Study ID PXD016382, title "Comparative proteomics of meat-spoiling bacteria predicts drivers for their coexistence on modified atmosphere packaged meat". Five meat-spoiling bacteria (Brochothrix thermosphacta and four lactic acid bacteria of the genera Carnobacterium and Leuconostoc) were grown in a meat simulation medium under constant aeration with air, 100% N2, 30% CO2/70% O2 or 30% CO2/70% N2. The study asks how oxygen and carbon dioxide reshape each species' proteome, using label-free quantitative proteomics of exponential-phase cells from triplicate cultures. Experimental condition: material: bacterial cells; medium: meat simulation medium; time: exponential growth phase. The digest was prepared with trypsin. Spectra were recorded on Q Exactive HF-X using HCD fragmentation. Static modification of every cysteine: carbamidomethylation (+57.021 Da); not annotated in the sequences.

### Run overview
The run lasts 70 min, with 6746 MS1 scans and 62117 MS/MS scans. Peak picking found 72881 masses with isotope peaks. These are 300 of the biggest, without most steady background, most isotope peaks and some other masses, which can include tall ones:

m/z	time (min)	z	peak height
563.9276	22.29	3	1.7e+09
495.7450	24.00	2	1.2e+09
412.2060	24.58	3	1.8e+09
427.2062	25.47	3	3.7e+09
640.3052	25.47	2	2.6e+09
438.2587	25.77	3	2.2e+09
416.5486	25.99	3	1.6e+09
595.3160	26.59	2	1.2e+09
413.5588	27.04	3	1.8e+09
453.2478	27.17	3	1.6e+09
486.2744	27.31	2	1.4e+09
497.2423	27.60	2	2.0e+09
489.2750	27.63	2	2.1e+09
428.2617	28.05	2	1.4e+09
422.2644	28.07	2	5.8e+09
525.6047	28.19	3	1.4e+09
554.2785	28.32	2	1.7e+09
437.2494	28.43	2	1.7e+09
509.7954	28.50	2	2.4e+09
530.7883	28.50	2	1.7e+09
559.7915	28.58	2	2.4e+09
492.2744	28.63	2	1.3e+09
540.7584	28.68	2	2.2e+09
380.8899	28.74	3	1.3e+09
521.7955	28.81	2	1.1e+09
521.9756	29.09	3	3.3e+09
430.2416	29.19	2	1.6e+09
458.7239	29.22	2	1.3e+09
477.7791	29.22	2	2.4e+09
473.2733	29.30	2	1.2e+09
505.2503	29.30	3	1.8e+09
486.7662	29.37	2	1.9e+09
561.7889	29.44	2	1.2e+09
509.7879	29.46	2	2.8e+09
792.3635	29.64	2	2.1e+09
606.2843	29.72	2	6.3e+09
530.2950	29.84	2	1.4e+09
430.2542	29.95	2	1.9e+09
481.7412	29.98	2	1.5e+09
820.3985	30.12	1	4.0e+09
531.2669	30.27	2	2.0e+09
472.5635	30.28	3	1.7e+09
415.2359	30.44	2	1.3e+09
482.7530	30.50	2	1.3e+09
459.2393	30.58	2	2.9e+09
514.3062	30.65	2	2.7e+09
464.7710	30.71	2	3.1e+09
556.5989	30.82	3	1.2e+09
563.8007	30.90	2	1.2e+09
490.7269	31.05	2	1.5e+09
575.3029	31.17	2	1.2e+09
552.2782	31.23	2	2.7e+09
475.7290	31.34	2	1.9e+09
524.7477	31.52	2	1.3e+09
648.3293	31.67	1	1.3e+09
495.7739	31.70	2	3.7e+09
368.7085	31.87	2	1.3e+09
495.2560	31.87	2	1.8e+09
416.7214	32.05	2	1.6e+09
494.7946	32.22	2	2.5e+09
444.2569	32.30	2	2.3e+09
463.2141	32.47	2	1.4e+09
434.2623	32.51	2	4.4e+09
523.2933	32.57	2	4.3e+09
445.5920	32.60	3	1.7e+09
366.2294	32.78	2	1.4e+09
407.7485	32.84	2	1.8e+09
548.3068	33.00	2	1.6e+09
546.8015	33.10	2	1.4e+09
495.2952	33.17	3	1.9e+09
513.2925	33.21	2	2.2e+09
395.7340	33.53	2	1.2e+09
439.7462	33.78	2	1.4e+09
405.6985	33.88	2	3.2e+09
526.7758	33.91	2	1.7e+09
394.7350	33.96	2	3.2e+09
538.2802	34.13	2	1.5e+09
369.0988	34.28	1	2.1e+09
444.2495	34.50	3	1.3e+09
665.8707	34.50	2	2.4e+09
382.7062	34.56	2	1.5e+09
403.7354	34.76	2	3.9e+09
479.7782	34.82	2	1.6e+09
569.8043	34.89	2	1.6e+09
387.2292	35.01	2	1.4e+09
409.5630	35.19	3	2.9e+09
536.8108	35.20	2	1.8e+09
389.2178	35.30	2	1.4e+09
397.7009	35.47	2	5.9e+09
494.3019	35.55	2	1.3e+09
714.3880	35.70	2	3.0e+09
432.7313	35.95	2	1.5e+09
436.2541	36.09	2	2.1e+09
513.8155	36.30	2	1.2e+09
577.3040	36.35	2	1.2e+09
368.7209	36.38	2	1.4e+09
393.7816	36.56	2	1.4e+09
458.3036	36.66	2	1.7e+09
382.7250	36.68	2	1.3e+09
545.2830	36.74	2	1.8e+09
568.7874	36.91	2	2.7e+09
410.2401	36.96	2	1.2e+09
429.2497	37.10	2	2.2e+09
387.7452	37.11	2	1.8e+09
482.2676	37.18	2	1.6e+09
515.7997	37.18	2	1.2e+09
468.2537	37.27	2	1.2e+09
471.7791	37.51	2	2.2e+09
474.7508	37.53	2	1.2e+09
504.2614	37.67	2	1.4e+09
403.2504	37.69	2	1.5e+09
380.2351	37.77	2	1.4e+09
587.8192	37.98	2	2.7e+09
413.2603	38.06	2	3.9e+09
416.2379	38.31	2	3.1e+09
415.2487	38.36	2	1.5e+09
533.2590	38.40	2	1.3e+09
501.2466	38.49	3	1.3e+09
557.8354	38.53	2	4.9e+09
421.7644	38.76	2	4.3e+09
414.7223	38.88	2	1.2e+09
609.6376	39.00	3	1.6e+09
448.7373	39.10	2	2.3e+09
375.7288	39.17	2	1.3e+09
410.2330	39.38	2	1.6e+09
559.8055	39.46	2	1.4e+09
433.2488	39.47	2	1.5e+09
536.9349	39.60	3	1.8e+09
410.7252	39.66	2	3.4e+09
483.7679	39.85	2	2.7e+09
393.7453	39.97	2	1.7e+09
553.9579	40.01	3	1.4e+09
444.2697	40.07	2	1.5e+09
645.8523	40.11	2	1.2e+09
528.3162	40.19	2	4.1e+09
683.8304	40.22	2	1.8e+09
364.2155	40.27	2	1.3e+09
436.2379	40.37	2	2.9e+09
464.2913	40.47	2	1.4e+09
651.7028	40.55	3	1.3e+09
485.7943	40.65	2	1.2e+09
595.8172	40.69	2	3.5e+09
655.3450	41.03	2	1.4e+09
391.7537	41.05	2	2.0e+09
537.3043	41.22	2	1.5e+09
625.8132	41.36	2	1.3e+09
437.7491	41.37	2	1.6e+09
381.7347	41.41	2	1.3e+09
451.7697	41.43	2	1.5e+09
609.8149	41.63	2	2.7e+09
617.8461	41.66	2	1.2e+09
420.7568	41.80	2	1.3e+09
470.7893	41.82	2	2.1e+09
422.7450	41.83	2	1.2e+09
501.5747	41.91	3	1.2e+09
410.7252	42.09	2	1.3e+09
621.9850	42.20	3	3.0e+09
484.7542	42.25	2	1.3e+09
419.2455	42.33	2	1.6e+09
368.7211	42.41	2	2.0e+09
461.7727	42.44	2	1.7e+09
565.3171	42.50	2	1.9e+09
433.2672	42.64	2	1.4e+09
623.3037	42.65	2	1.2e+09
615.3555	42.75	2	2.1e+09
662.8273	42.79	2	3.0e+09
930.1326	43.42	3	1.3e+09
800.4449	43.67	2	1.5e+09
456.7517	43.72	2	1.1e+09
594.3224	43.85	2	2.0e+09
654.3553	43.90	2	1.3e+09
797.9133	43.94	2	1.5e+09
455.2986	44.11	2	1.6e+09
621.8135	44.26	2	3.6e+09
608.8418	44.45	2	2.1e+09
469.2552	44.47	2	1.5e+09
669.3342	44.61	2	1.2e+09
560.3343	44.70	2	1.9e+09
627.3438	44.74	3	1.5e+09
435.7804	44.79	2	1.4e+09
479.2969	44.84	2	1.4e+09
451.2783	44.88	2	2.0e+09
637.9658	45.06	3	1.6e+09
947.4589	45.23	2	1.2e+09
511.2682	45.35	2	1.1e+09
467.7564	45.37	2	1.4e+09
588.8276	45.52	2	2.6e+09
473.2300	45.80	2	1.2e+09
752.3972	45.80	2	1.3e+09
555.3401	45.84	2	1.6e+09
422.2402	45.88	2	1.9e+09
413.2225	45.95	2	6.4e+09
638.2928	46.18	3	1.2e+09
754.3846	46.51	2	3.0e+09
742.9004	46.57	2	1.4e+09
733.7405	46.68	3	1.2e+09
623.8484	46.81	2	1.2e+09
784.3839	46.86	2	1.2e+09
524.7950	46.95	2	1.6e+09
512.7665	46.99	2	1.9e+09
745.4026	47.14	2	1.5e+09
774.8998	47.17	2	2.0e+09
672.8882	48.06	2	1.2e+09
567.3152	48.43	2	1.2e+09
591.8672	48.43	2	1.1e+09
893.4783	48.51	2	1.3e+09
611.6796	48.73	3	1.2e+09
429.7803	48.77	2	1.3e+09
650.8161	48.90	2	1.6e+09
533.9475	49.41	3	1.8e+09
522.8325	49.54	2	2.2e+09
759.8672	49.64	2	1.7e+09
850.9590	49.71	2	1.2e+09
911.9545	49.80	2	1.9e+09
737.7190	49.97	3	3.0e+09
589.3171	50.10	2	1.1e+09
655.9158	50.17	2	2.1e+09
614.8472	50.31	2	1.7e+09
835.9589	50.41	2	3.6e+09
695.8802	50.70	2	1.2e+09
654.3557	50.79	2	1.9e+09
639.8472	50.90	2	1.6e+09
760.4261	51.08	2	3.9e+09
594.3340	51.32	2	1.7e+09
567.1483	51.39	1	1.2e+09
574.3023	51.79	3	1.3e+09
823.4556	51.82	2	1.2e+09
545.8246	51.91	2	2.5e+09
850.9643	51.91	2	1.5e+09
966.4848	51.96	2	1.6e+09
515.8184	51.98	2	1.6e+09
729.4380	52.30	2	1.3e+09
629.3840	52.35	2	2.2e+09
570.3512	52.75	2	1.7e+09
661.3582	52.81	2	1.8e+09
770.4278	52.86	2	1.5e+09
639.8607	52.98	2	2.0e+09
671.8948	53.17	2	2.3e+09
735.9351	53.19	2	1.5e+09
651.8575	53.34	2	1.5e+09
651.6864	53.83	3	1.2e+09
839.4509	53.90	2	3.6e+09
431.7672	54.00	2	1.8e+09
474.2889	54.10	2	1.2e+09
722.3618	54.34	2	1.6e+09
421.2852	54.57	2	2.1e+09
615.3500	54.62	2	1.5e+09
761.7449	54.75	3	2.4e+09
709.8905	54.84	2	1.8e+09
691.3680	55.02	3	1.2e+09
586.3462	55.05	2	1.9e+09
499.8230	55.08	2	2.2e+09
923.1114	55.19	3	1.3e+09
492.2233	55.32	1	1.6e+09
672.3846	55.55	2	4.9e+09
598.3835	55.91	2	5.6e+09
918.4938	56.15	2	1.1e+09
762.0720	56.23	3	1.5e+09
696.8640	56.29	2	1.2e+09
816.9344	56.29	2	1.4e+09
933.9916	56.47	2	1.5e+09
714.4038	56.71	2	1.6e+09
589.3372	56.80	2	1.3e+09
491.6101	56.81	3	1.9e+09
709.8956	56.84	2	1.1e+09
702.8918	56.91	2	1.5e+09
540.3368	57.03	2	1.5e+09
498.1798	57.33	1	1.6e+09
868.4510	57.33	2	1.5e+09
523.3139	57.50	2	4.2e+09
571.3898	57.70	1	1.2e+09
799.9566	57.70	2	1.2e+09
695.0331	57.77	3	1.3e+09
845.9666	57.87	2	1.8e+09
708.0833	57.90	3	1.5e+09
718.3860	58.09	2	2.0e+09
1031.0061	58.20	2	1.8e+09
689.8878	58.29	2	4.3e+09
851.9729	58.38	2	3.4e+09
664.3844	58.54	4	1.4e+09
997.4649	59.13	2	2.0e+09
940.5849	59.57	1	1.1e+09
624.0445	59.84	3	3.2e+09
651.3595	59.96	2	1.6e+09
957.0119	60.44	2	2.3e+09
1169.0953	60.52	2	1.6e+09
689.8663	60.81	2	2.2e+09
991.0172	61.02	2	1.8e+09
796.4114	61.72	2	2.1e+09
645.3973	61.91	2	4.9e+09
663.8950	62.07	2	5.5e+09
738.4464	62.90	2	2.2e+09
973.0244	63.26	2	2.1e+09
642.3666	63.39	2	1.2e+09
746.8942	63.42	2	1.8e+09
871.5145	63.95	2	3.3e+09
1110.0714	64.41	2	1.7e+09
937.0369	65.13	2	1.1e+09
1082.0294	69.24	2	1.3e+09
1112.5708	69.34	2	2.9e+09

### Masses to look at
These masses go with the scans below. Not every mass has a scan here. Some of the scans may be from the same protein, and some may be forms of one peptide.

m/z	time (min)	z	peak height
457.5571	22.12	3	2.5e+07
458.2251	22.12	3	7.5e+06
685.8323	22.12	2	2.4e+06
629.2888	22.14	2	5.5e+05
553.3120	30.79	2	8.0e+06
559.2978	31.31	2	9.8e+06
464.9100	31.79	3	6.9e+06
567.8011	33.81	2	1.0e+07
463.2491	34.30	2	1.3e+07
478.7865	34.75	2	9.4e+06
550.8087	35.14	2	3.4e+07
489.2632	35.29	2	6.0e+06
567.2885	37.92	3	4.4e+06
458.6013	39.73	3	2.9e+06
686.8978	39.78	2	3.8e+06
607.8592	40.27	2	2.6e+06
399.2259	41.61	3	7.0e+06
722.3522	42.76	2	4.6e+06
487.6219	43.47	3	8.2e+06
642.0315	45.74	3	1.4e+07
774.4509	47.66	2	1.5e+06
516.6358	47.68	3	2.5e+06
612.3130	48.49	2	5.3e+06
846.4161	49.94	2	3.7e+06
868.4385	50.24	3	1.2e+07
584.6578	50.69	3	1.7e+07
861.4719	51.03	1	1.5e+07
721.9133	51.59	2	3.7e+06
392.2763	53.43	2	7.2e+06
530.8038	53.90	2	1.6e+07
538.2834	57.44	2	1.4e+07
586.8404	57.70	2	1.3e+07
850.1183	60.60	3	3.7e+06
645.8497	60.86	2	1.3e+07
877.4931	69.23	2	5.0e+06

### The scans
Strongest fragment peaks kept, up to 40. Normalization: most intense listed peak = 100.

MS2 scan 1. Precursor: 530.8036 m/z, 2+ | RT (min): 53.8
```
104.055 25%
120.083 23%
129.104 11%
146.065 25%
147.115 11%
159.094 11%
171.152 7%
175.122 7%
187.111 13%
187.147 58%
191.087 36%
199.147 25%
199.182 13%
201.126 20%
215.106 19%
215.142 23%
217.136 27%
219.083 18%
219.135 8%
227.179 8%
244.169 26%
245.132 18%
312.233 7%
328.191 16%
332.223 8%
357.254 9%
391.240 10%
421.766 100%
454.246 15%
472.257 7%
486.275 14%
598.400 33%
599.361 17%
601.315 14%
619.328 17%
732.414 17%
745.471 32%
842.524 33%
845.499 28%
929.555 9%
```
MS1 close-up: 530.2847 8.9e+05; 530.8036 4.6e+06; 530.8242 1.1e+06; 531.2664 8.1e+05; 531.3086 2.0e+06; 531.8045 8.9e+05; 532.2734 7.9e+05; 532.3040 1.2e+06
Annotated peaks: y(1) +K 147.12, y(2) +P 244.17, y(3) +L 357.25, y(5) +LQ 598.40, y(6) +F 745.47, y(7) +P 842.52, y(7)²⁺ 421.77, y(8) +S 929.56, b(2) +MS 219.08, y(1)-H2O 129.10, a(2) 191.09, int PF-CO 217.14, int PF 245.13, int PFLQ 486.28, int PFLQL 599.36, Imm-M 104.06, Imm-F 120.08
Peptide: MSPFLQLPK
Est. probability: 99%

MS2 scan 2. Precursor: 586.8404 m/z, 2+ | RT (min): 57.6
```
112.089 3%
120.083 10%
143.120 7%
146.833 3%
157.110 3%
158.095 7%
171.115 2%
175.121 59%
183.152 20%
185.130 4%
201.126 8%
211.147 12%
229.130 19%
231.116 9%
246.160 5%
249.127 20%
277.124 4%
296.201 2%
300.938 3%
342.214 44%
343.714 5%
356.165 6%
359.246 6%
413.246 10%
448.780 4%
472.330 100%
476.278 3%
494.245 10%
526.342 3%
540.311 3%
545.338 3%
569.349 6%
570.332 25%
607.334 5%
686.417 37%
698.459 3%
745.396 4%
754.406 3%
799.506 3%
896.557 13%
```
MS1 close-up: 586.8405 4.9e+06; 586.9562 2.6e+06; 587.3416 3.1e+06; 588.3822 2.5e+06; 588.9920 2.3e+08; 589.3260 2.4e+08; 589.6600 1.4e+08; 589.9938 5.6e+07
Annotated peaks: y(4) 476.28, y(6) +PL 686.42, y(6)²⁺ 343.71, y(7) +L 799.51, y(8) +P 896.56, y(8)²⁺ 448.78, b(2) +EF 277.12, b(3)-H2O 356.17, a(2) 249.13, int PLSLE 540.31, Imm-F 120.08
Peptide: EFPLPLSLEK
Est. probability: 90%

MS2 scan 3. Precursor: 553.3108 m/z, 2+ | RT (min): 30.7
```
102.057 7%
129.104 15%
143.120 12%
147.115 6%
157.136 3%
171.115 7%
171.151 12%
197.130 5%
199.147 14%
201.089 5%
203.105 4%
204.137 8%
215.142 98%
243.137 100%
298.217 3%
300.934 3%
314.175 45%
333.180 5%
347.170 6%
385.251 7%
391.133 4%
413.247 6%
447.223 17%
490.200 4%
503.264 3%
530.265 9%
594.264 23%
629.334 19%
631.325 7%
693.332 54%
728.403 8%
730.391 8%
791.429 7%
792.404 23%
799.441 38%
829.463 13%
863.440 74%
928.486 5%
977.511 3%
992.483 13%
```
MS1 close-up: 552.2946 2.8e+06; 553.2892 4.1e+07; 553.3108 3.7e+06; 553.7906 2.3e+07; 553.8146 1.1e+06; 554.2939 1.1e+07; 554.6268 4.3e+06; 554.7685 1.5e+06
Annotated peaks: y(1) +K 147.12, y(7) 791.43, y(8) +W 977.51
Peptide: KWTLQNTSK
Est. probability: 60%

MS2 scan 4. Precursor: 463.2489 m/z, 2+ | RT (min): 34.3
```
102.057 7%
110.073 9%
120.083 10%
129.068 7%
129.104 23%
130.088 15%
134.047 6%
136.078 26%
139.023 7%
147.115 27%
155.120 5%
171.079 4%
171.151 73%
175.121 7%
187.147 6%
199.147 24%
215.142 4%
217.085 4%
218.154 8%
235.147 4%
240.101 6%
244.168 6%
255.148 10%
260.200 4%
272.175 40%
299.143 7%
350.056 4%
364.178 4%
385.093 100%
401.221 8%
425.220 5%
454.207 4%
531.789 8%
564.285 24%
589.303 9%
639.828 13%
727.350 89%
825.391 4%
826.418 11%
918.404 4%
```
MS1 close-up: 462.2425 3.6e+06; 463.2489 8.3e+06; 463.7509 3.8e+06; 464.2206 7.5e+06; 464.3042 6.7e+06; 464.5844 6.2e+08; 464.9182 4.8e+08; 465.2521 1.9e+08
Annotated peaks: y(1) +R 175.12, y(2) +P 272.18, y(3) +E 401.22, y(4) +Y 564.29, y(5) +Y 727.35, y(5)²⁺ 364.18, y(6) +V 826.42, b(2) +VV 199.15, y(2)-NH3 255.15, a(2) 171.15, Imm-E 102.06, Imm-Y 136.08
Peptide: VVYYEPR
Est. probability: 99%

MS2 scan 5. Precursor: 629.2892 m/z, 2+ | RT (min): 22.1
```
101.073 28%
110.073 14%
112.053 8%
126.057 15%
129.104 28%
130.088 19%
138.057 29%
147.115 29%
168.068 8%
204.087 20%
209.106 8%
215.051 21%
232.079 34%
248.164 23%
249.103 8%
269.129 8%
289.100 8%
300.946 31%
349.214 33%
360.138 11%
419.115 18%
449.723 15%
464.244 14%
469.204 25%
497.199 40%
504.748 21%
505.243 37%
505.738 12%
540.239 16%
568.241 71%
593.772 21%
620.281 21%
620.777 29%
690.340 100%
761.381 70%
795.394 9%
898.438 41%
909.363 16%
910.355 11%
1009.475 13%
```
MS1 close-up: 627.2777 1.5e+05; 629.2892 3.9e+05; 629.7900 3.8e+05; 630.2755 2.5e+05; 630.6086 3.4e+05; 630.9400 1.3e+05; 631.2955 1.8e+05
Annotated peaks: y(1) +K 147.12, y(2) +T 248.16, y(3) +T 349.21, y(4) +D 464.24, y(6) +PE 690.34, y(7) +A 761.38, y(8) +H 898.44, y(8)²⁺ 449.72, y(10)²⁺ +CQ 593.77, b(2) +AC 232.08, b(3) +Q 360.14, b(4) +H 497.20, b(5) +A 568.24, b(8) +PED 909.36, y(1)-H2O 129.10, y(1)-NH3 130.09, y(9)-NH3 1009.48, y(9)-H2O²⁺ 504.75, y(9)-NH3²⁺ 505.24, a(4) 469.20, a(5) 540.24, prec-H2O²⁺ 620.28, prec-NH3²⁺ 620.78, int HA 209.11, int CQ 289.10, Imm-Q 101.07, Imm-H 110.07
Peptide: ACQHAPEDTTK
Est. probability: 99%

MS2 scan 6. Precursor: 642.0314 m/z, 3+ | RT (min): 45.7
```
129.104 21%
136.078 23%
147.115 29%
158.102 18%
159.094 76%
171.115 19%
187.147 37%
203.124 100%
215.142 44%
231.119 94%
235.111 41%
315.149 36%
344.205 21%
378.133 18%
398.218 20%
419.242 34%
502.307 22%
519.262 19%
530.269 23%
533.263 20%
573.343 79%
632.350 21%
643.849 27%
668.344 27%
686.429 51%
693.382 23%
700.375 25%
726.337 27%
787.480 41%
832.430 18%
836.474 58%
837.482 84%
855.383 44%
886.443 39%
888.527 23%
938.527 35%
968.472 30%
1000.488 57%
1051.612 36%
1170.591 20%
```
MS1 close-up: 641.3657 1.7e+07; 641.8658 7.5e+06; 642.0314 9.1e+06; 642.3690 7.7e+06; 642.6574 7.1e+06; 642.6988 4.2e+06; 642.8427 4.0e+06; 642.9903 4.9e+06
Annotated peaks: y(1) +K 147.12, y(4) +NQL 502.31, y(5) +A 573.34, y(6) +I 686.43, y(7) +T 787.48, y(8) +T 888.53, b(2) +LT 215.14, b(6) 668.34, y(1)-H2O 129.10, a(2) 187.15
Peptide: LTNTHTPISATTIANQLK
Est. probability: 90%

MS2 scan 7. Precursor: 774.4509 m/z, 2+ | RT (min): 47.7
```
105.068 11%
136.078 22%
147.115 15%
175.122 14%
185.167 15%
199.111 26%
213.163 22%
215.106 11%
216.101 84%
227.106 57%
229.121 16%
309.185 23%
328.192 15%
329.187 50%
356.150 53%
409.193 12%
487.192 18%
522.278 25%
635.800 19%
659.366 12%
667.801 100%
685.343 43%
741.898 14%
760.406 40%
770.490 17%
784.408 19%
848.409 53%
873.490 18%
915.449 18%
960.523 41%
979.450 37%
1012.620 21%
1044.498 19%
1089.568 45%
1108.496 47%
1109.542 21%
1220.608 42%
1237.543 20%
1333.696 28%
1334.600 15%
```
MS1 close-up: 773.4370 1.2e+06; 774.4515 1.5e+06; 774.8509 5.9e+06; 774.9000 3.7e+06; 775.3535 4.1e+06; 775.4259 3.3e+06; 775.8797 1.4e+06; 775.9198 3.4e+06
Annotated peaks: y(1) +K 147.12, y(7) 770.49, y(9) +IE 1012.62, Imm-Y 136.08
Peptide: TAYTVIEPIKIDGK
Est. probability: 55%
Lower-ranked matches: LSNAFVKANVRATR picked at isotope +1 (10%)
More than one sequence is compatible with the scan.

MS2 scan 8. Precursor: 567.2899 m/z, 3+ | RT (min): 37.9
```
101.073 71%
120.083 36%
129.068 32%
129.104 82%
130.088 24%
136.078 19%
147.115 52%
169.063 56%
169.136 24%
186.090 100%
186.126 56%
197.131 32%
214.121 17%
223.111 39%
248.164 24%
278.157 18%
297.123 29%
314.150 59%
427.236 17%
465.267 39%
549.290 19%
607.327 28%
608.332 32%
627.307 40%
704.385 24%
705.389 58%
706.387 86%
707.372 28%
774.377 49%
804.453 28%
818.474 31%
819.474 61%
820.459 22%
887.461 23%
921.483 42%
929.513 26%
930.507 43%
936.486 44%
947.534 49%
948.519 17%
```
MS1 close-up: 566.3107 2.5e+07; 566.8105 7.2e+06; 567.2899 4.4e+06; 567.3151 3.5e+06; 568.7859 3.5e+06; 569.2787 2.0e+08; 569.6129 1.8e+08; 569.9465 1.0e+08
Annotated peaks: y(1) +K 147.12, y(2) +T 248.16, y(5) +SYE 627.31, y(6) +F 774.38, y(7) +L 887.46, y(1)-H2O 129.10, y(1)-NH3 130.09, a(1) 101.07, Imm-F 120.08, Imm-Y 136.08
Peptide: QKQNEGQLFSYETK
Est. probability: 90%

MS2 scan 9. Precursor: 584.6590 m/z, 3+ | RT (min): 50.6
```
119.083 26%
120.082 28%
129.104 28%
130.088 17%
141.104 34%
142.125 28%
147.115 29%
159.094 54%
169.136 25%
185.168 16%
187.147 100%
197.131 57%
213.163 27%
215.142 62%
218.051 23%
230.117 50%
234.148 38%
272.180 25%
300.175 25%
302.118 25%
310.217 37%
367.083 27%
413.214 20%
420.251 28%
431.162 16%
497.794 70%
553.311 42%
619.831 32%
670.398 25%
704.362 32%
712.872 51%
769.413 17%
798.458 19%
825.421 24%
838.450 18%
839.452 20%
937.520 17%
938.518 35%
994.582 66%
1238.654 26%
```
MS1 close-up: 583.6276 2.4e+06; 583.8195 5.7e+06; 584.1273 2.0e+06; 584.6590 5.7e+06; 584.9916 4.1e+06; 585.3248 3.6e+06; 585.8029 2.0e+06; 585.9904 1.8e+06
Annotated peaks: y(1) +K 147.12, y(2) +S 234.15, y(4) +SV 420.25, y(6) +HI 670.40, y(7) +Q 798.46, y(9) +PV 994.58, y(9)²⁺ 497.79, y(11) +DE 1238.65, y(11)²⁺ 619.83, y(12)²⁺ +W 712.87, y(13)²⁺ +L 769.41, b(2) +LT 215.14, y(1)-H2O 129.10, y(1)-NH3 130.09, y(10)-H2O²⁺ 553.31, y(12)-NH3²⁺ 704.36, b(2)-H2O 197.13, b(3)-H2O 310.22, a(2) 187.15, int LW-CO 272.18, int LW 300.18, int WD 302.12, int WDE 431.16, Imm-W 159.09
Peptide: LTLWDEPVQHISVSK
Est. probability: 99%

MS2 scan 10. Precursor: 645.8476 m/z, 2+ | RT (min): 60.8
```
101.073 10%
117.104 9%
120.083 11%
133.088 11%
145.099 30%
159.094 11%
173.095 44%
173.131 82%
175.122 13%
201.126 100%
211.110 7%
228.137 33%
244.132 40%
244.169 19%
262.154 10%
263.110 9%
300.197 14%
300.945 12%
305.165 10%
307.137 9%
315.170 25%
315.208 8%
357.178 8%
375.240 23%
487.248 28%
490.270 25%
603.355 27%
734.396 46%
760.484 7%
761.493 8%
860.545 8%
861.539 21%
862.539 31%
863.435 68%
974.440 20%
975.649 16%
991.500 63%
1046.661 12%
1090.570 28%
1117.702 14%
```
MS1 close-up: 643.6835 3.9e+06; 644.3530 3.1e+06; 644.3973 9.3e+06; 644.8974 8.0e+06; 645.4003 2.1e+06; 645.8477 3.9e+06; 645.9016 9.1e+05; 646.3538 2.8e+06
Annotated peaks: y(1) +R 175.12, y(2) +S 262.15, y(3) +L 375.24, y(4) +D 490.27, y(5) +L 603.36, y(6) +M 734.40, y(7) +E 863.44, y(8) +Q 991.50, y(9) +V 1090.57, b(2) +SL 201.13, b(3) +V 300.20, y(8)-H2O²⁺ 487.25, a(2) 173.13, int VQ 228.14, int VQE 357.18, Imm-Q 101.07
Peptide: SLVQEMLDLSR
Est. probability: 99%

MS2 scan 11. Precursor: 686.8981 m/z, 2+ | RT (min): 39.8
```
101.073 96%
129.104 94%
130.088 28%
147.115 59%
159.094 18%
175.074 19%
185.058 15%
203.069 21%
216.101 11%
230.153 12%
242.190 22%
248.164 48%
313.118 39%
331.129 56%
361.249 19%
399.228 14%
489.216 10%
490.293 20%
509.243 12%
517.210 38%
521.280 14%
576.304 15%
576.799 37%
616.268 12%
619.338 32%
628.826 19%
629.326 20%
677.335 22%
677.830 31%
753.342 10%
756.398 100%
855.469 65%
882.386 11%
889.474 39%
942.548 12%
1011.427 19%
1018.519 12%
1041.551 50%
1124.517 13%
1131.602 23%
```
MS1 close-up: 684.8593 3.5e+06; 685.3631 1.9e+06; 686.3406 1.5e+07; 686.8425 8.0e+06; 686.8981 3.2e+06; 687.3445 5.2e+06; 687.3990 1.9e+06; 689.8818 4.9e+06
Annotated peaks: y(1) +K 147.12, y(8) 889.47, y(9) +E 1018.52, y(10) +L 1131.60, b(2) +LK 242.19, y(1)-H2O 129.10, y(1)-NH3 130.09
Peptide: LKLEPTSLTNEK
Est. probability: 90%

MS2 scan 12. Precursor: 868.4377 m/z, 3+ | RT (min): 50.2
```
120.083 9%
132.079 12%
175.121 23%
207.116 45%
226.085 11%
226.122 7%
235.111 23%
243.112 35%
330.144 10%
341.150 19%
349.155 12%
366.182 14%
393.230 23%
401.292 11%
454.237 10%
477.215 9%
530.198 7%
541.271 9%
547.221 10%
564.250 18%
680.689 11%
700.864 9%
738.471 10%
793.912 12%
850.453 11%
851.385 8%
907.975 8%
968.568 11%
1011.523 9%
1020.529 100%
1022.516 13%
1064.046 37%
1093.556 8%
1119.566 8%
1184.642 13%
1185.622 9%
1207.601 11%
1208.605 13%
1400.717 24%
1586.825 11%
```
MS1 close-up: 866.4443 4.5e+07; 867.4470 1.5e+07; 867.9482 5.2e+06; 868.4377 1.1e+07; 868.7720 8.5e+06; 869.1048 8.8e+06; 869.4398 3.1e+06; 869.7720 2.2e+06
Annotated peaks: y(1) +R 175.12, y(3) +LI 401.29, y(6) +SHL 738.47, y(8) +TE 968.57, y(10) +SE 1184.64, y(12) +SE 1400.72, y(12)²⁺ 700.86, y(14) +SV 1586.83, y(14)²⁺ 793.91, y(15)²⁺ +L 850.45, y(16)²⁺ +D 907.98, y(18)²⁺ +PQ 1020.53, y(19)²⁺ +S 1064.05, b(2) +SF 235.11, b(3) +N 349.16, b(4) +Q 477.22, b(5) +S 564.25, y(18)-H2O²⁺ 1011.52, y(20)-NH3²⁺ 1119.57, b(5)-NH3 547.22, a(2) 207.12, int PQ 226.12, int NQ 243.11, int NQS 330.14, int PQD 341.15, int PQDL 454.24, int PQDLS 541.27, Imm-F 120.08
Peptide: SFNQSPQDLSVSESETESHLLIR
Est. probability: 99%

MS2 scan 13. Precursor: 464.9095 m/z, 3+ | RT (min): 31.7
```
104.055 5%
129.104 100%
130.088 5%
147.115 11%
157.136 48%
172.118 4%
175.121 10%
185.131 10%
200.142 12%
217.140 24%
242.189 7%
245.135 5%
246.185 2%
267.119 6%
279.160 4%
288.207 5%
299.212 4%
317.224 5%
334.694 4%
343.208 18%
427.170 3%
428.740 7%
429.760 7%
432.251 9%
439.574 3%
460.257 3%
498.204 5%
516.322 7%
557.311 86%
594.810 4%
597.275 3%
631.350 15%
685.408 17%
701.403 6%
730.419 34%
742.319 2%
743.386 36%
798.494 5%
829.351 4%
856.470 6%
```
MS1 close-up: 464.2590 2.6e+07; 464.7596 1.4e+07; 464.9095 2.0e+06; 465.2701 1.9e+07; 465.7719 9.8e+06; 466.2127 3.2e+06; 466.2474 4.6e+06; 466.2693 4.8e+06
Annotated peaks: no ion series assigned
Peptide: none found

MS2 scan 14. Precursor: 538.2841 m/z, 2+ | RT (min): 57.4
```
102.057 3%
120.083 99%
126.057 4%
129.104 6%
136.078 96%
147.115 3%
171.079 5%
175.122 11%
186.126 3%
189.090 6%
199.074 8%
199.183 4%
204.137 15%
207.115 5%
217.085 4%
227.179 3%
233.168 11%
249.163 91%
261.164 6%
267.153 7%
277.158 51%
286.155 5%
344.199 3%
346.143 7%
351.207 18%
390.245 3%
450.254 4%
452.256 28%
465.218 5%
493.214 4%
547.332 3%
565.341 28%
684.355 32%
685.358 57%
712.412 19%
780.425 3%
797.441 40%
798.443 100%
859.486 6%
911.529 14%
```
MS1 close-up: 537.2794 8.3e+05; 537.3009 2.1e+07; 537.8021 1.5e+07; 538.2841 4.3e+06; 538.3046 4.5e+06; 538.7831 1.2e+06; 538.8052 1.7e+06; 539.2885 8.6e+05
Annotated peaks: y(1) +K 147.12, y(2) +G 204.14, y(3) +F 351.21, y(4) +T 452.26, y(5) +L 565.34, y(6) +F 712.41, y(7) +F 859.49, b(2) +ES 217.09, y(1)-H2O 129.10, y(2)-H2O 186.13, y(5)-H2O 547.33, b(2)-H2O 199.07, b(3)-H2O 346.14, b(4)-H2O 493.21, a(1) 102.06, a(2) 189.09, Imm-F 120.08
Peptide: ESFFLTFGK
Est. probability: 99%
Apparently also in the isolation window: YLLFSFQR, 2+, precursor 537.30. Ions: y(1) 175.12, b(2) 277.16, b(3) 390.25, y(3) 450.25, y(5) 684.36, y(6) 797.44

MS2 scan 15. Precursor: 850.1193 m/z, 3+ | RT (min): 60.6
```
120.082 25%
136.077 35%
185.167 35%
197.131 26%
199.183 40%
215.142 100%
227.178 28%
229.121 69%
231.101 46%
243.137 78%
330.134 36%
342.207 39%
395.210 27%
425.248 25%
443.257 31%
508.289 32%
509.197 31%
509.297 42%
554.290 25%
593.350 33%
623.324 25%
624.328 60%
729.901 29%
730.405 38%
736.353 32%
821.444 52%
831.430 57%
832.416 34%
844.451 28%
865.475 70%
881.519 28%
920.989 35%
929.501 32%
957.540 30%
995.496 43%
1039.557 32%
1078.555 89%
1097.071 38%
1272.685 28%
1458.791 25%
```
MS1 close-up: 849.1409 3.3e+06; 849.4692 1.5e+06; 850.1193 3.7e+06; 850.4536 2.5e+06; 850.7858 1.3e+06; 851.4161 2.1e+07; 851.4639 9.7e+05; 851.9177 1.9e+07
Annotated peaks: y(5) 593.35, y(6) +H 730.41, y(7) +N 844.45, y(8) +L 957.54, y(11) +ESV 1272.69, y(13) +SV 1458.79, y(13)²⁺ 729.90, y(16)²⁺ +GTI 865.48, y(17)²⁺ +Q 929.50, y(19)²⁺ +GY 1039.56, y(20)²⁺ +D 1097.07, b(2) +EL 243.14, y(17)-NH3²⁺ 920.99, a(2) 215.14, int LL-CO 199.18, int LL 227.18, int LD 229.12, int LLD 342.21, Imm-F 120.08, Imm-Y 136.08
Peptide: ELLDGYQGTISVESVLNHGTIFR
Est. probability: 99%

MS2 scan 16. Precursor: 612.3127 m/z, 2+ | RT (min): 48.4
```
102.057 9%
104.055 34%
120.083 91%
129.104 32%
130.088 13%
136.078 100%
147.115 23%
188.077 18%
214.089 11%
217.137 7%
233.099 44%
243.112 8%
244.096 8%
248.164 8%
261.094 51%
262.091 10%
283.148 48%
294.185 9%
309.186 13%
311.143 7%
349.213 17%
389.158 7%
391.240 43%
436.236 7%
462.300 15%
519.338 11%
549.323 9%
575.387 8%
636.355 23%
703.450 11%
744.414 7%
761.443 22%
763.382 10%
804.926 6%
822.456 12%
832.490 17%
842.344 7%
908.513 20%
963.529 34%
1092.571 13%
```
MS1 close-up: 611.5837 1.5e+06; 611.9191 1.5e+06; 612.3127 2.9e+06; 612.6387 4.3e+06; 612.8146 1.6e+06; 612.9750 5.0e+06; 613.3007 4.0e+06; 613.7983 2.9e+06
Annotated peaks: y(1) +K 147.12, y(2) +T 248.16, y(3) +T 349.21, y(4) +L 462.30, y(5) +I 575.39, y(6) +Q 703.45, y(7) +E 832.49, y(8) +M 963.53, y(9) +E 1092.57, b(2) +ME 261.09, y(1)-H2O 129.10, y(1)-NH3 130.09, a(2) 233.10, Imm-E 102.06, Imm-M 104.06
Peptide: MEMEQILTTK
Est. probability: 99%
Apparently also in the isolation window: YFM[+15.9949]NENLFNQKPFK, 3+, precursor 612.64. Ions: y(2) 294.19, b(2) 311.14, y(3) 391.24, y(4) 519.34, y(6) 761.44, y(7) 908.51

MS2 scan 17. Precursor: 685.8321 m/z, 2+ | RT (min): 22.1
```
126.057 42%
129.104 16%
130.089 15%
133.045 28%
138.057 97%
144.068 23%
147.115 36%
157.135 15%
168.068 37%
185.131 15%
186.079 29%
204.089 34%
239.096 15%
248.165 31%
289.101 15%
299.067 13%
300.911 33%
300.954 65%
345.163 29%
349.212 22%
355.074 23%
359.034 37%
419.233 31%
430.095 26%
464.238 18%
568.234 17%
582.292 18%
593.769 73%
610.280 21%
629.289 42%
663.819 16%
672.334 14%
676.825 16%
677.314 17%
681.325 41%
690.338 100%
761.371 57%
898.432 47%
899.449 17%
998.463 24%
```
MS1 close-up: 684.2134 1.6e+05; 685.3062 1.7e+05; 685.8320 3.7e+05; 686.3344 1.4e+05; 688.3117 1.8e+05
Relative to scan 5, this peptide measures about 113.09 Da heavier. The two peak together, so the shorter may have broken off the longer in the ion source. Shared peaks include scan 5's y(1), y(2), y(3), y(4), y(6), y(7), y(8) and y(10)²⁺. Moved by the same mass: that scan's b(2) to 345.16 (b(3) here), b(4) to 610.28 (b(5) here), b(5) to 681.33 (b(6) here).
Annotated peaks: y(1) +K 147.12, y(2) +T 248.17, y(3) +T 349.21, y(4) +D 464.24, y(6) +PE 690.34, y(7) +A 761.37, y(8) +H 898.43, y(10)²⁺ +CQ 593.77, y(11)²⁺ +A 629.29, b(2) +IA 185.13, b(3) +C 345.16, b(5) +QH 610.28, b(6) +A 681.33, y(1)-H2O 129.10, y(1)-NH3 130.09, y(6)-H2O 672.33, a(2) 157.14, a(5) 582.29, prec-H2O²⁺ 676.83, prec-NH3²⁺ 677.31, int CQ 289.10, Imm-C(cam) 133.05
Peptide: IACQHAPEDTTK
Est. probability: 99%

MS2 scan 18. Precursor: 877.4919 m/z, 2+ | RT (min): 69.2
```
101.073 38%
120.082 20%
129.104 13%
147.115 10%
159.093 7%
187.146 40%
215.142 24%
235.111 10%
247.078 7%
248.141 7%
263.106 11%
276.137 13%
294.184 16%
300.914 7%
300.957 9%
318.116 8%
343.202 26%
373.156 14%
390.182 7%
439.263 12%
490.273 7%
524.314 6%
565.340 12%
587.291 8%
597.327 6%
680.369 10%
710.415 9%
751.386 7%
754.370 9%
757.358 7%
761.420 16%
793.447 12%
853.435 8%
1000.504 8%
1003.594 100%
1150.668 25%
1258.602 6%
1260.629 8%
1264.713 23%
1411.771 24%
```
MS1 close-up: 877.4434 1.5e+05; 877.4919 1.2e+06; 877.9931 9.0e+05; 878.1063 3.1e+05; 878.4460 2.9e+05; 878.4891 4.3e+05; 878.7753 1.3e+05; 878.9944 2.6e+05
Annotated peaks: y(1) +K 147.12, y(2) +F 294.18, y(5) +SAI 565.34, y(6) +D 680.37, y(7) +L 793.45, y(9) +PI 1003.59, y(10) +F 1150.67, y(11) +N 1264.71, y(12) +F 1411.77, b(2) +TL 215.14, b(3) +Q 343.20, b(4) +F 490.27, b(6) +NF 751.39, y(1)-H2O 129.10, y(13)-H2O²⁺ 761.42, b(5)-NH3 587.29, a(2) 187.15, int QF-CO 248.14, int QF 276.14, int QFN 390.18, int PILD 439.26, Imm-Q 101.07, Imm-F 120.08
Peptide: TLQFNFPILDSAIFK
Est. probability: 99%

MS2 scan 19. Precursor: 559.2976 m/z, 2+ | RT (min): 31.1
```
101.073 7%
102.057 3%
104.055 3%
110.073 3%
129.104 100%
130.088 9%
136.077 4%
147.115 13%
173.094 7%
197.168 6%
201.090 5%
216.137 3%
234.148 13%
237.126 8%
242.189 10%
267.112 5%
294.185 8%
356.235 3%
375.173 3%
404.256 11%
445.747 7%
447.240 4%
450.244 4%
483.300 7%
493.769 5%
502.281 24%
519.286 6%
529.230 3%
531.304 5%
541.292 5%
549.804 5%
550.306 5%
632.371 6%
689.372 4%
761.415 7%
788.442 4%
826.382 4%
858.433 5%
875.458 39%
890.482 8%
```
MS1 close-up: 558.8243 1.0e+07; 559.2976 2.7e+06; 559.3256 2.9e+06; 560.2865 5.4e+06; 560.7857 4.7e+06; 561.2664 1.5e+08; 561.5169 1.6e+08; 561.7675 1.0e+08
Annotated peaks: y(1) +K 147.12, y(3) +HY 447.24, y(5) +EI 689.37, y(6) +V 788.44, b(2) +AE 201.09, y(1)-H2O 129.10, y(1)-NH3 130.09, y(7)-NH3²⁺ 450.24, a(2) 173.09, Imm-Q 101.07, Imm-E 102.06, Imm-H 110.07, Imm-Y 136.08
Peptide: AEQVEIHYK picked at isotope +1
Est. probability: 80%

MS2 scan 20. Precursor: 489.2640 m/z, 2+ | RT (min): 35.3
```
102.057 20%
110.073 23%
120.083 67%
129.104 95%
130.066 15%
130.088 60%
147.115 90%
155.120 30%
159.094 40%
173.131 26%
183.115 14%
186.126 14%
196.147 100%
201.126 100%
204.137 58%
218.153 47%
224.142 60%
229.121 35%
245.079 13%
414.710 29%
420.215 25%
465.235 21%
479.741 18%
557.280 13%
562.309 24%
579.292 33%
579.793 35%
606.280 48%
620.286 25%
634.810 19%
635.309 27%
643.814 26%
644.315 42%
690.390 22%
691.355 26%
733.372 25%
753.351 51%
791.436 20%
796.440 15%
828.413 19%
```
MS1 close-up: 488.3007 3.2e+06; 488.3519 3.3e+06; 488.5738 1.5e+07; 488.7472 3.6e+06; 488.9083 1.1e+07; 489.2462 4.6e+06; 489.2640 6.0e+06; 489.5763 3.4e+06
Annotated peaks: y(1) +K 147.12, y(6) 690.39, y(7) +T 791.44, y(1)-NH3 130.09, Imm-W 159.09
Peptide: WTLQNTSK
Est. probability: 90%

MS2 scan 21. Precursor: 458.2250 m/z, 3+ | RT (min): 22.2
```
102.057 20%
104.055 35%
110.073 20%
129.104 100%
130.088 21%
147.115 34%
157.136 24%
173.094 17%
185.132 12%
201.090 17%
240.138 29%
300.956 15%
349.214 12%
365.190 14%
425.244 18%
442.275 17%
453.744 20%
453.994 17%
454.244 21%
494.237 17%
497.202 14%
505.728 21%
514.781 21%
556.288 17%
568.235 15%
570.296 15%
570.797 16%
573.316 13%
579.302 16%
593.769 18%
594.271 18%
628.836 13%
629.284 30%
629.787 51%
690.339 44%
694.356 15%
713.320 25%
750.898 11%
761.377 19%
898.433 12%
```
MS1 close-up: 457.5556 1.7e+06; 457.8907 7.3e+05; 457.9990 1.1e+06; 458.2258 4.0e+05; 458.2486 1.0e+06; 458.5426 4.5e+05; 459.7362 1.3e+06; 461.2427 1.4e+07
Annotated peaks: y(1) +K 147.12, y(3) +TT 349.21, y(6) +PED 690.34, y(7) +A 761.38, y(8) +H 898.43, y(10)²⁺ +CQ 593.77, y(11)²⁺ +A 629.28, b(2) +IA 185.13, y(1)-H2O 129.10, y(1)-NH3 130.09, a(2) 157.14, int ACQH 497.20, Imm-E 102.06, Imm-H 110.07, y(10)²⁺+i 594.27, y(11)²⁺+i 629.79
Peptide: IACQHAPEDTTK picked at isotope +2
Est. probability: 99%

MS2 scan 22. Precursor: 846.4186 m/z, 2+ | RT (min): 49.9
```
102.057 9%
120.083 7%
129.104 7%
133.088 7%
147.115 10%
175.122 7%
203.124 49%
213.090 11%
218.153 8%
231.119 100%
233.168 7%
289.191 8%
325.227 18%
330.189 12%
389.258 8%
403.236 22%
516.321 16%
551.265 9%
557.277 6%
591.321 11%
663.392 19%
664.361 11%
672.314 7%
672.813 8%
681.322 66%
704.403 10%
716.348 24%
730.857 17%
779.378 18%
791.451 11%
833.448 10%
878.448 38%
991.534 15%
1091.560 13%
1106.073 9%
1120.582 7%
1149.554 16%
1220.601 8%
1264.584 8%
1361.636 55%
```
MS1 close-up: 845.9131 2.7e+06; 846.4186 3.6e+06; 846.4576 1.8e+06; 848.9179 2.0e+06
Annotated peaks: y(1) +R 175.12, y(3) +LT 389.26, y(5) +SD 591.32, y(6) +L 704.40, y(7) +E 833.45, y(10) +SND 1149.55, y(11) +D 1264.58, y(12) +P 1361.64, y(12)²⁺ 681.32, y(13)²⁺ +V 730.86, b(2) +MV 231.12, b(3) +V 330.19, y(12)-H2O²⁺ 672.31, y(12)-NH3²⁺ 672.81, a(2) 203.12, int PD 213.09, Imm-E 102.06
Peptide: MVVPDSNDELSDLTR picked at isotope +1
Est. probability: 99%

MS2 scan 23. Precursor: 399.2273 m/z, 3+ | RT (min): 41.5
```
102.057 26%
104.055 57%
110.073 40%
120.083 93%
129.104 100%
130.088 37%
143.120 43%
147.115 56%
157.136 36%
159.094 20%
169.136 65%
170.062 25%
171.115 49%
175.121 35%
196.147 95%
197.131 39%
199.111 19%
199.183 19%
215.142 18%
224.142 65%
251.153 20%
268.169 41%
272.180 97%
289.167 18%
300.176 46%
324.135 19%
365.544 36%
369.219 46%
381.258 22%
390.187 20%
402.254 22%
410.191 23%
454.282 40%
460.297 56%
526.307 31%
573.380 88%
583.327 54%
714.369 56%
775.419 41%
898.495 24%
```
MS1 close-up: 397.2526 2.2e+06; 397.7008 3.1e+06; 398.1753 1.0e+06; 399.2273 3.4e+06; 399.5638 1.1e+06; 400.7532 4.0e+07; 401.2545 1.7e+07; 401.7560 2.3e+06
Annotated peaks: y(1) +K 147.12, y(4) +GHL 454.28, y(5) +E 583.33, y(6) +M 714.37, y(8) +AI 898.50, y(10)³⁺ +PV 365.54, b(2) +TP 199.11, b(4) +VA 369.22, y(1)-H2O 129.10, y(1)-NH3 130.09, a(2) 171.12, int PVA 268.17, int EGH 324.14, Imm-E 102.06, Imm-M 104.06, Imm-H 110.07
Peptide: TPVAIMEGHLK
Est. probability: 99%

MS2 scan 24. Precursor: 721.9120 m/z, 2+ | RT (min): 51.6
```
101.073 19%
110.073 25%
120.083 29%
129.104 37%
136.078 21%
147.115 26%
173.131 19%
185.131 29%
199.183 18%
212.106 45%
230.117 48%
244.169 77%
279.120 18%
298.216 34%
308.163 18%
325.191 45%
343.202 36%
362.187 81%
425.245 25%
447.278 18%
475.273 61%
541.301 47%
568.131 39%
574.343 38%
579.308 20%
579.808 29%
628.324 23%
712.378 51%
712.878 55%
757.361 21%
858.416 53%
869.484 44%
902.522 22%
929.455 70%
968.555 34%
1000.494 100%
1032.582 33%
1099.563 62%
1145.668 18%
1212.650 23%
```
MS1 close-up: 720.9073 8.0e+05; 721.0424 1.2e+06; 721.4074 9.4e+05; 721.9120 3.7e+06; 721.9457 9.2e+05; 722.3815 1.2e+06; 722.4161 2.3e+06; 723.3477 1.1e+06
Annotated peaks: y(1) +K 147.12, y(2) +P 244.17, y(5) +PAE 541.30, y(8) +SIQ 869.48, y(9) +V 968.56, b(3) +[-17.0265]-QLH 362.19, b(4) +L 475.27, b(5) +V 574.34, b(8) +SIQ 902.52, y(1)-H2O 129.10, a(4) 447.28, Imm-Q 101.07, Imm-H 110.07
Peptide: [-17.0265]-QLHLVSIQPAEPK
Est. probability: 99%

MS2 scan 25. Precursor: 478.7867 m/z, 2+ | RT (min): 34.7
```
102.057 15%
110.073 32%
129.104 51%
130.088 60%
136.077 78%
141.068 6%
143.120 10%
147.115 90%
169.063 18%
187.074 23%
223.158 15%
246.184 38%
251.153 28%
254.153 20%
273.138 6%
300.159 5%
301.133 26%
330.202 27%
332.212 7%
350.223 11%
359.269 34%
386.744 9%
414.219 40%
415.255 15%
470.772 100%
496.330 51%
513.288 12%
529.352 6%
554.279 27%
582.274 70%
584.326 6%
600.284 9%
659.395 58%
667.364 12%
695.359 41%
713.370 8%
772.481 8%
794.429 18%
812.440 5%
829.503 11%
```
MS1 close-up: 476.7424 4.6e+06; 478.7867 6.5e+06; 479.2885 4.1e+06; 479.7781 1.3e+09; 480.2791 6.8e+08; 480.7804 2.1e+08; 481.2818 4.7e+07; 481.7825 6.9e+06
Annotated peaks: y(5) 529.35
Peptide: INEAGVVVR
Est. probability: 60%

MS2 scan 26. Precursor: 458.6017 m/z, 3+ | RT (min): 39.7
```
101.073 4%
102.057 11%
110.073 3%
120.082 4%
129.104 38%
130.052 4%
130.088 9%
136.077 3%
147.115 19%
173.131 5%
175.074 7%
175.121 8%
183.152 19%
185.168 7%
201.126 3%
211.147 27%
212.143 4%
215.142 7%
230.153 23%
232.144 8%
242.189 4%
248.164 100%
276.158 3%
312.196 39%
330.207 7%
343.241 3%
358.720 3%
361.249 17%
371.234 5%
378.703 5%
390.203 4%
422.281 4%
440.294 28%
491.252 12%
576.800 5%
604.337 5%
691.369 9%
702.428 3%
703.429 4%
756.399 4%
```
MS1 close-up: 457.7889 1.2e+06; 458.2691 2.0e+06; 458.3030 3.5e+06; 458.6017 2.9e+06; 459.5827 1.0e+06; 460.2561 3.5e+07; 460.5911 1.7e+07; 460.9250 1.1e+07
Annotated peaks: y(1) +K 147.12, y(2) +E 276.16, y(3) +N 390.20, y(4) +T 491.25, y(5) +L 604.34, y(6) +S 691.37, b(2) +LK 242.19, y(1)-H2O 129.10, y(1)-NH3 130.09, Imm-E 102.06
Peptide: LKLEPTSLTNEK picked at isotope +1
Est. probability: 90%

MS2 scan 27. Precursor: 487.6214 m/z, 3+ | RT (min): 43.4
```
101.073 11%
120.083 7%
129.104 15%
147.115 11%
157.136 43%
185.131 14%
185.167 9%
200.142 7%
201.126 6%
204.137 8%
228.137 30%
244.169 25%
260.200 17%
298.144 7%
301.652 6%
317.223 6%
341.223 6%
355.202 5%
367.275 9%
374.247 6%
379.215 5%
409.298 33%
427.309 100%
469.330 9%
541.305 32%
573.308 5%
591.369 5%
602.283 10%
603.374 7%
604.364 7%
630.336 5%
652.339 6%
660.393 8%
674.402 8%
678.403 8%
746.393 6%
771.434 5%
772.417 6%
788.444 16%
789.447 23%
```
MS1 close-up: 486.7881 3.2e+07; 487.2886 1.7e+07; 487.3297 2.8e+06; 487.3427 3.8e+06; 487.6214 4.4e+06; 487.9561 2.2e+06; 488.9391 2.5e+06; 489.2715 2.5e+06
Annotated peaks: y(1) +K 147.12, y(2) +P 244.17, y(5) +PAE 541.31, b(3) +QLH 379.22, b(5) +LV 591.37, b(6) +S 678.40, y(1)-H2O 129.10, y(3)-H2O 355.20, y(6)-NH3 652.34, b(6)-H2O 660.39, a(1) 101.07, int PAE 298.14
Peptide: QLHLVSIQPAEPK picked at isotope +1
Est. probability: 98%

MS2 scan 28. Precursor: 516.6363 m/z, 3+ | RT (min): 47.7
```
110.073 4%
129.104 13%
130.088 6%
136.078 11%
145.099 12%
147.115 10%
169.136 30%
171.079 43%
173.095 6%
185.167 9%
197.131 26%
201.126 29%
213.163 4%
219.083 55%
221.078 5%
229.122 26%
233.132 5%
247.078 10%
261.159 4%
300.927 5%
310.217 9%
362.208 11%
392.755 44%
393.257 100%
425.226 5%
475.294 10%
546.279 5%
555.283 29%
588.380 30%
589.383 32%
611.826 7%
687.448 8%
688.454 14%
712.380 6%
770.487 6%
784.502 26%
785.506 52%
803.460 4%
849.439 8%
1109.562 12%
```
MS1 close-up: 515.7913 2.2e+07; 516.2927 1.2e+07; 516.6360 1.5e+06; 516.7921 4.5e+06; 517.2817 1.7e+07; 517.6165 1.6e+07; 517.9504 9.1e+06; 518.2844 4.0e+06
Annotated peaks: y(1) +K 147.12, y(7) 770.49, b(2) +TA 173.10, y(1)-H2O 129.10, y(1)-NH3 130.09, a(2) 145.10, Imm-Y 136.08
Peptide: TAYTVIEPIKIDGK
Est. probability: 60%

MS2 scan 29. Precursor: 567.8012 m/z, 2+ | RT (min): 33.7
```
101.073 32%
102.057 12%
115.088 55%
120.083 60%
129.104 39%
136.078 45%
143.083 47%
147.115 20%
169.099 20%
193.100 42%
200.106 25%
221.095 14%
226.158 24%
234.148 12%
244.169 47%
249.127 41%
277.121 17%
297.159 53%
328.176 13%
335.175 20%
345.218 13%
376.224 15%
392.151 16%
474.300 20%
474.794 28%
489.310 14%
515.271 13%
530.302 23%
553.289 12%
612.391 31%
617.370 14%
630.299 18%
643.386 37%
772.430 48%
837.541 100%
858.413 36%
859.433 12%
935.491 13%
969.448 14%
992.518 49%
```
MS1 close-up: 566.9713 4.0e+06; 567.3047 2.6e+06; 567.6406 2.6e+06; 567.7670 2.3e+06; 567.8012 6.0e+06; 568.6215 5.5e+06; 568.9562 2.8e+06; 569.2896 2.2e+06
Annotated peaks: y(1) +K 147.12, y(2) +P 244.17, y(3) +T 345.22, y(5) +NA 530.30, y(6) +I 643.39, y(7) +E 772.43, y(8) +Y 935.49, y(9) +G 992.52, b(2) +AA 143.08, b(3) +G 200.11, y(1)-H2O 129.10, y(2)-H2O 226.16, a(2) 115.09, Imm-E 102.06, Imm-Y 136.08
Peptide: AAGYEINATPK
Est. probability: 99%

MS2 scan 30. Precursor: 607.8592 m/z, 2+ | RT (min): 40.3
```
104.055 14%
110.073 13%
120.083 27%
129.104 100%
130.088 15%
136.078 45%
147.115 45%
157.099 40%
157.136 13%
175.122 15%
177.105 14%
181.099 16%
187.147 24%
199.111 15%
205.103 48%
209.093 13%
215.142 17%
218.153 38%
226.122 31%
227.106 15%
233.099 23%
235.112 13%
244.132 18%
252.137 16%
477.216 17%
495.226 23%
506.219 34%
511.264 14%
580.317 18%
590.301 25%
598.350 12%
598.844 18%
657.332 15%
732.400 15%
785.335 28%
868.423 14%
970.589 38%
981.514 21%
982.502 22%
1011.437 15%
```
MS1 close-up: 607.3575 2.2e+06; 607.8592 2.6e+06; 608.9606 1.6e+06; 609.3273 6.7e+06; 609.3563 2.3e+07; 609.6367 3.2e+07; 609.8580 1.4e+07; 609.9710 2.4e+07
Annotated peaks: y(1) +K 147.12, y(2) +A 218.15, b(2) +DK 244.13, y(1)-NH3 130.09, b(2)-H2O 226.12, b(2)-NH3 227.11, prec-H2O²⁺ 598.35, prec-NH3²⁺ 598.84
Peptide: DKGGNGLGLAIAK picked at isotope +1
Est. probability: 45%

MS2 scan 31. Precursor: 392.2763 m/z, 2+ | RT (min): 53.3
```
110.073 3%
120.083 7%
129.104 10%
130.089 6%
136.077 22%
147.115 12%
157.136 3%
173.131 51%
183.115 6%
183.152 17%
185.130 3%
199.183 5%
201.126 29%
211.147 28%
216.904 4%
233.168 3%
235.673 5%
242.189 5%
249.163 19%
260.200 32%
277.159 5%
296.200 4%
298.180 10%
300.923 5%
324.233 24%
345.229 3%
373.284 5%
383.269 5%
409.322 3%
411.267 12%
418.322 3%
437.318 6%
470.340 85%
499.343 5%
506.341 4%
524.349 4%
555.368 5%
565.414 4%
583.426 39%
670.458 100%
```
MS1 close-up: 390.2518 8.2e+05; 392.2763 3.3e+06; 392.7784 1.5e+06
Annotated peaks: y(1) +K 147.12, y(2) +L 260.20, y(3) +I 373.28, y(4) +P 470.34, y(4)²⁺ 235.67, y(5) +L 583.43, y(6) +S 670.46, b(2) +IS 201.13, b(4) +LP 411.27, b(5) +I 524.35, y(1)-H2O 129.10, y(1)-NH3 130.09, y(2)-H2O 242.19, b(2)-H2O 183.12, b(3)-H2O 296.20, b(5)-H2O 506.34, a(2) 173.13, prec-H2O²⁺ 383.27, int LP-CO 183.15, int LP 211.15, int SLP 298.18, int LPI 324.23, int LPIL 437.32
Peptide: ISLPILK
Est. probability: 99%

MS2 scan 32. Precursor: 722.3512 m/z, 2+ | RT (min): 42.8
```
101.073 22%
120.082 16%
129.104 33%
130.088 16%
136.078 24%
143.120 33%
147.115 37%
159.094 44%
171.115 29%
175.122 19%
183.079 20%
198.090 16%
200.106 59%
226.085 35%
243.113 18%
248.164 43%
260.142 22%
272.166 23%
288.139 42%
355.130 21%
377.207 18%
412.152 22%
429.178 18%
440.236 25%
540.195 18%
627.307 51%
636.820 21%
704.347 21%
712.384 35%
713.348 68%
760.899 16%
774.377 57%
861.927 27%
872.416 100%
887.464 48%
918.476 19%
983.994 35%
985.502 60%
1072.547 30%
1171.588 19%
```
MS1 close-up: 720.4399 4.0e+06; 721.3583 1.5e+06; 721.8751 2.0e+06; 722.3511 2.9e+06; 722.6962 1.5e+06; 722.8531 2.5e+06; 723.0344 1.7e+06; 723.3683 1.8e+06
Compared with scan 8, this peptide measures about 256.16 Da lighter. Recurring here: scan 8's y(1), y(2), y(5), y(6) and y(7).
Annotated peaks: y(1) +K 147.12, y(2) +T 248.16, y(3) +E 377.21, y(5) +SY 627.31, y(6) +F 774.38, y(7) +L 887.46, y(9) +GQ 1072.55, b(2) +QN 243.11, b(4) +EG 429.18, y(1)-H2O 129.10, y(1)-NH3 130.09, b(2)-NH3 226.09, b(3)-NH3 355.13, b(4)-NH3 412.15, a(1) 101.07, prec-H2O²⁺ 713.35, Imm-F 120.08, Imm-Y 136.08
Peptide: QNEGQLFSYETK
Est. probability: 99%

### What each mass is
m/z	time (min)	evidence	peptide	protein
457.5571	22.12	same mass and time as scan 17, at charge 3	IACQHAPEDTTK	Transcription repressor NadR (A0A2R7ZZI5)
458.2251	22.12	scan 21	IACQHAPEDTTK picked at isotope +2	Transcription repressor NadR (A0A2R7ZZI5)
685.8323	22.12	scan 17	IACQHAPEDTTK	Transcription repressor NadR (A0A2R7ZZI5)
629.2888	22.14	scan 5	ACQHAPEDTTK	Transcription repressor NadR (A0A2R7ZZI5)
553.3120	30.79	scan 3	KWTLQNTSK (uncertain)	Uncharacterized protein (A0A7Z8D048), if the peptide is right
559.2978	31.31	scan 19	AEQVEIHYK picked at isotope +1 (uncertain)	Signal transduction histidine-protein kinase ArlS (A0A5F0MTM7), if the peptide is right
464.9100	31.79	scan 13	unassigned	-
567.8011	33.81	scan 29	AAGYEINATPK	Transcription repressor NadR (A0A2R7ZZI5)
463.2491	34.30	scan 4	VVYYEPR	Uncharacterized protein (A0A7Z8D048)
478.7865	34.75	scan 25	INEAGVVVR (uncertain)	Signal transduction histidine-protein kinase ArlS (A0A5F0MTM7), if the peptide is right
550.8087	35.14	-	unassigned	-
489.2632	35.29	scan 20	WTLQNTSK	Uncharacterized protein (A0A7Z8D048)
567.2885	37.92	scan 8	QKQNEGQLFSYETK	Uncharacterized protein (A0A7Z8D048)
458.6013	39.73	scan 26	LKLEPTSLTNEK picked at isotope +1	Signal transduction histidine-protein kinase ArlS (A0A5F0MTM7)
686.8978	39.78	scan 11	LKLEPTSLTNEK	Signal transduction histidine-protein kinase ArlS (A0A5F0MTM7)
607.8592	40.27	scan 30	DKGGNGLGLAIAK picked at isotope +1 (only a guess)	Signal transduction histidine-protein kinase ArlS (A0A5F0MTM7), if the peptide is right
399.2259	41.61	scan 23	TPVAIMEGHLK	Signal transduction histidine-protein kinase ArlS (A0A5F0MTM7)
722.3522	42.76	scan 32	QNEGQLFSYETK	Uncharacterized protein (A0A7Z8D048)
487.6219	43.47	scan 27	QLHLVSIQPAEPK picked at isotope +1	Uncharacterized protein (A0A7Z8D048)
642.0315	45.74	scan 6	LTNTHTPISATTIANQLK	Transcription repressor NadR (A0A2R7ZZI5)
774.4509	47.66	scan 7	TAYTVIEPIKIDGK (uncertain)	Signal transduction histidine-protein kinase ArlS (A0A5F0MTM7), if the peptide is right
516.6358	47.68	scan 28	TAYTVIEPIKIDGK (uncertain)	Signal transduction histidine-protein kinase ArlS (A0A5F0MTM7), if the peptide is right
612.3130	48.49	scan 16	MEMEQILTTK	Uncharacterized protein (A0A7Z8D048)
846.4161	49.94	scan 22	MVVPDSNDELSDLTR picked at isotope +1	Signal transduction histidine-protein kinase ArlS (A0A5F0MTM7)
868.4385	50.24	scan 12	SFNQSPQDLSVSESETESHLLIR	Uncharacterized protein (A0A7Z8D048)
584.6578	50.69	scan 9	LTLWDEPVQHISVSK	Uncharacterized protein (A0A7Z8D048)
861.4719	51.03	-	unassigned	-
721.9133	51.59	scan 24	[-17.0265]-QLHLVSIQPAEPK	Uncharacterized protein (A0A7Z8D048)
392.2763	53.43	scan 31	ISLPILK	Signal transduction histidine-protein kinase ArlS (A0A5F0MTM7)
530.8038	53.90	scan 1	MSPFLQLPK	Uncharacterized protein (A0A7Z8D048)
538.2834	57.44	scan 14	ESFFLTFGK	Uncharacterized protein (A0A7Z8D048)
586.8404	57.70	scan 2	EFPLPLSLEK	Uncharacterized protein (A0A7Z8D048)
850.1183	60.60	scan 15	ELLDGYQGTISVESVLNHGTIFR	Signal transduction histidine-protein kinase ArlS (A0A5F0MTM7)
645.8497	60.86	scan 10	SLVQEMLDLSR	Signal transduction histidine-protein kinase ArlS (A0A5F0MTM7)
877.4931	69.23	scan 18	TLQFNFPILDSAIFK	Uncharacterized protein (A0A7Z8D048)

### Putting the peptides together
- Scans 1, 2, 4, 8, 9, 12, 14, 16, 18, 20, 24, 27 and 32: 12 peptides of Uncharacterized protein (CKN69_04145, A0A7Z8D048). These scans cover residues 1-10, 54-60, 79-93, 117-131, 153-160, 194-202, 206-218, 228-251, 278-300 and 303-311 of its 347 residues. Scan 3 may belong here too.
- Scans 5, 6, 17, 21 and 29: 4 peptides of Transcription repressor NadR (CKN69_07945, A0A2R7ZZI5). These scans cover residues 14-31, 46-56 and 74-85 of its 173 residues.
- Scans 10, 11, 15, 22, 23, 26 and 31: 6 peptides of Signal transduction histidine-protein kinase ArlS (CKN69_12550, A0A5F0MTM7). These scans cover residues 20-31, 200-214, 243-253, 282-292 and 424-453 of its 455 residues. Scans 7, 19, 25, 28 and 30 may belong here too.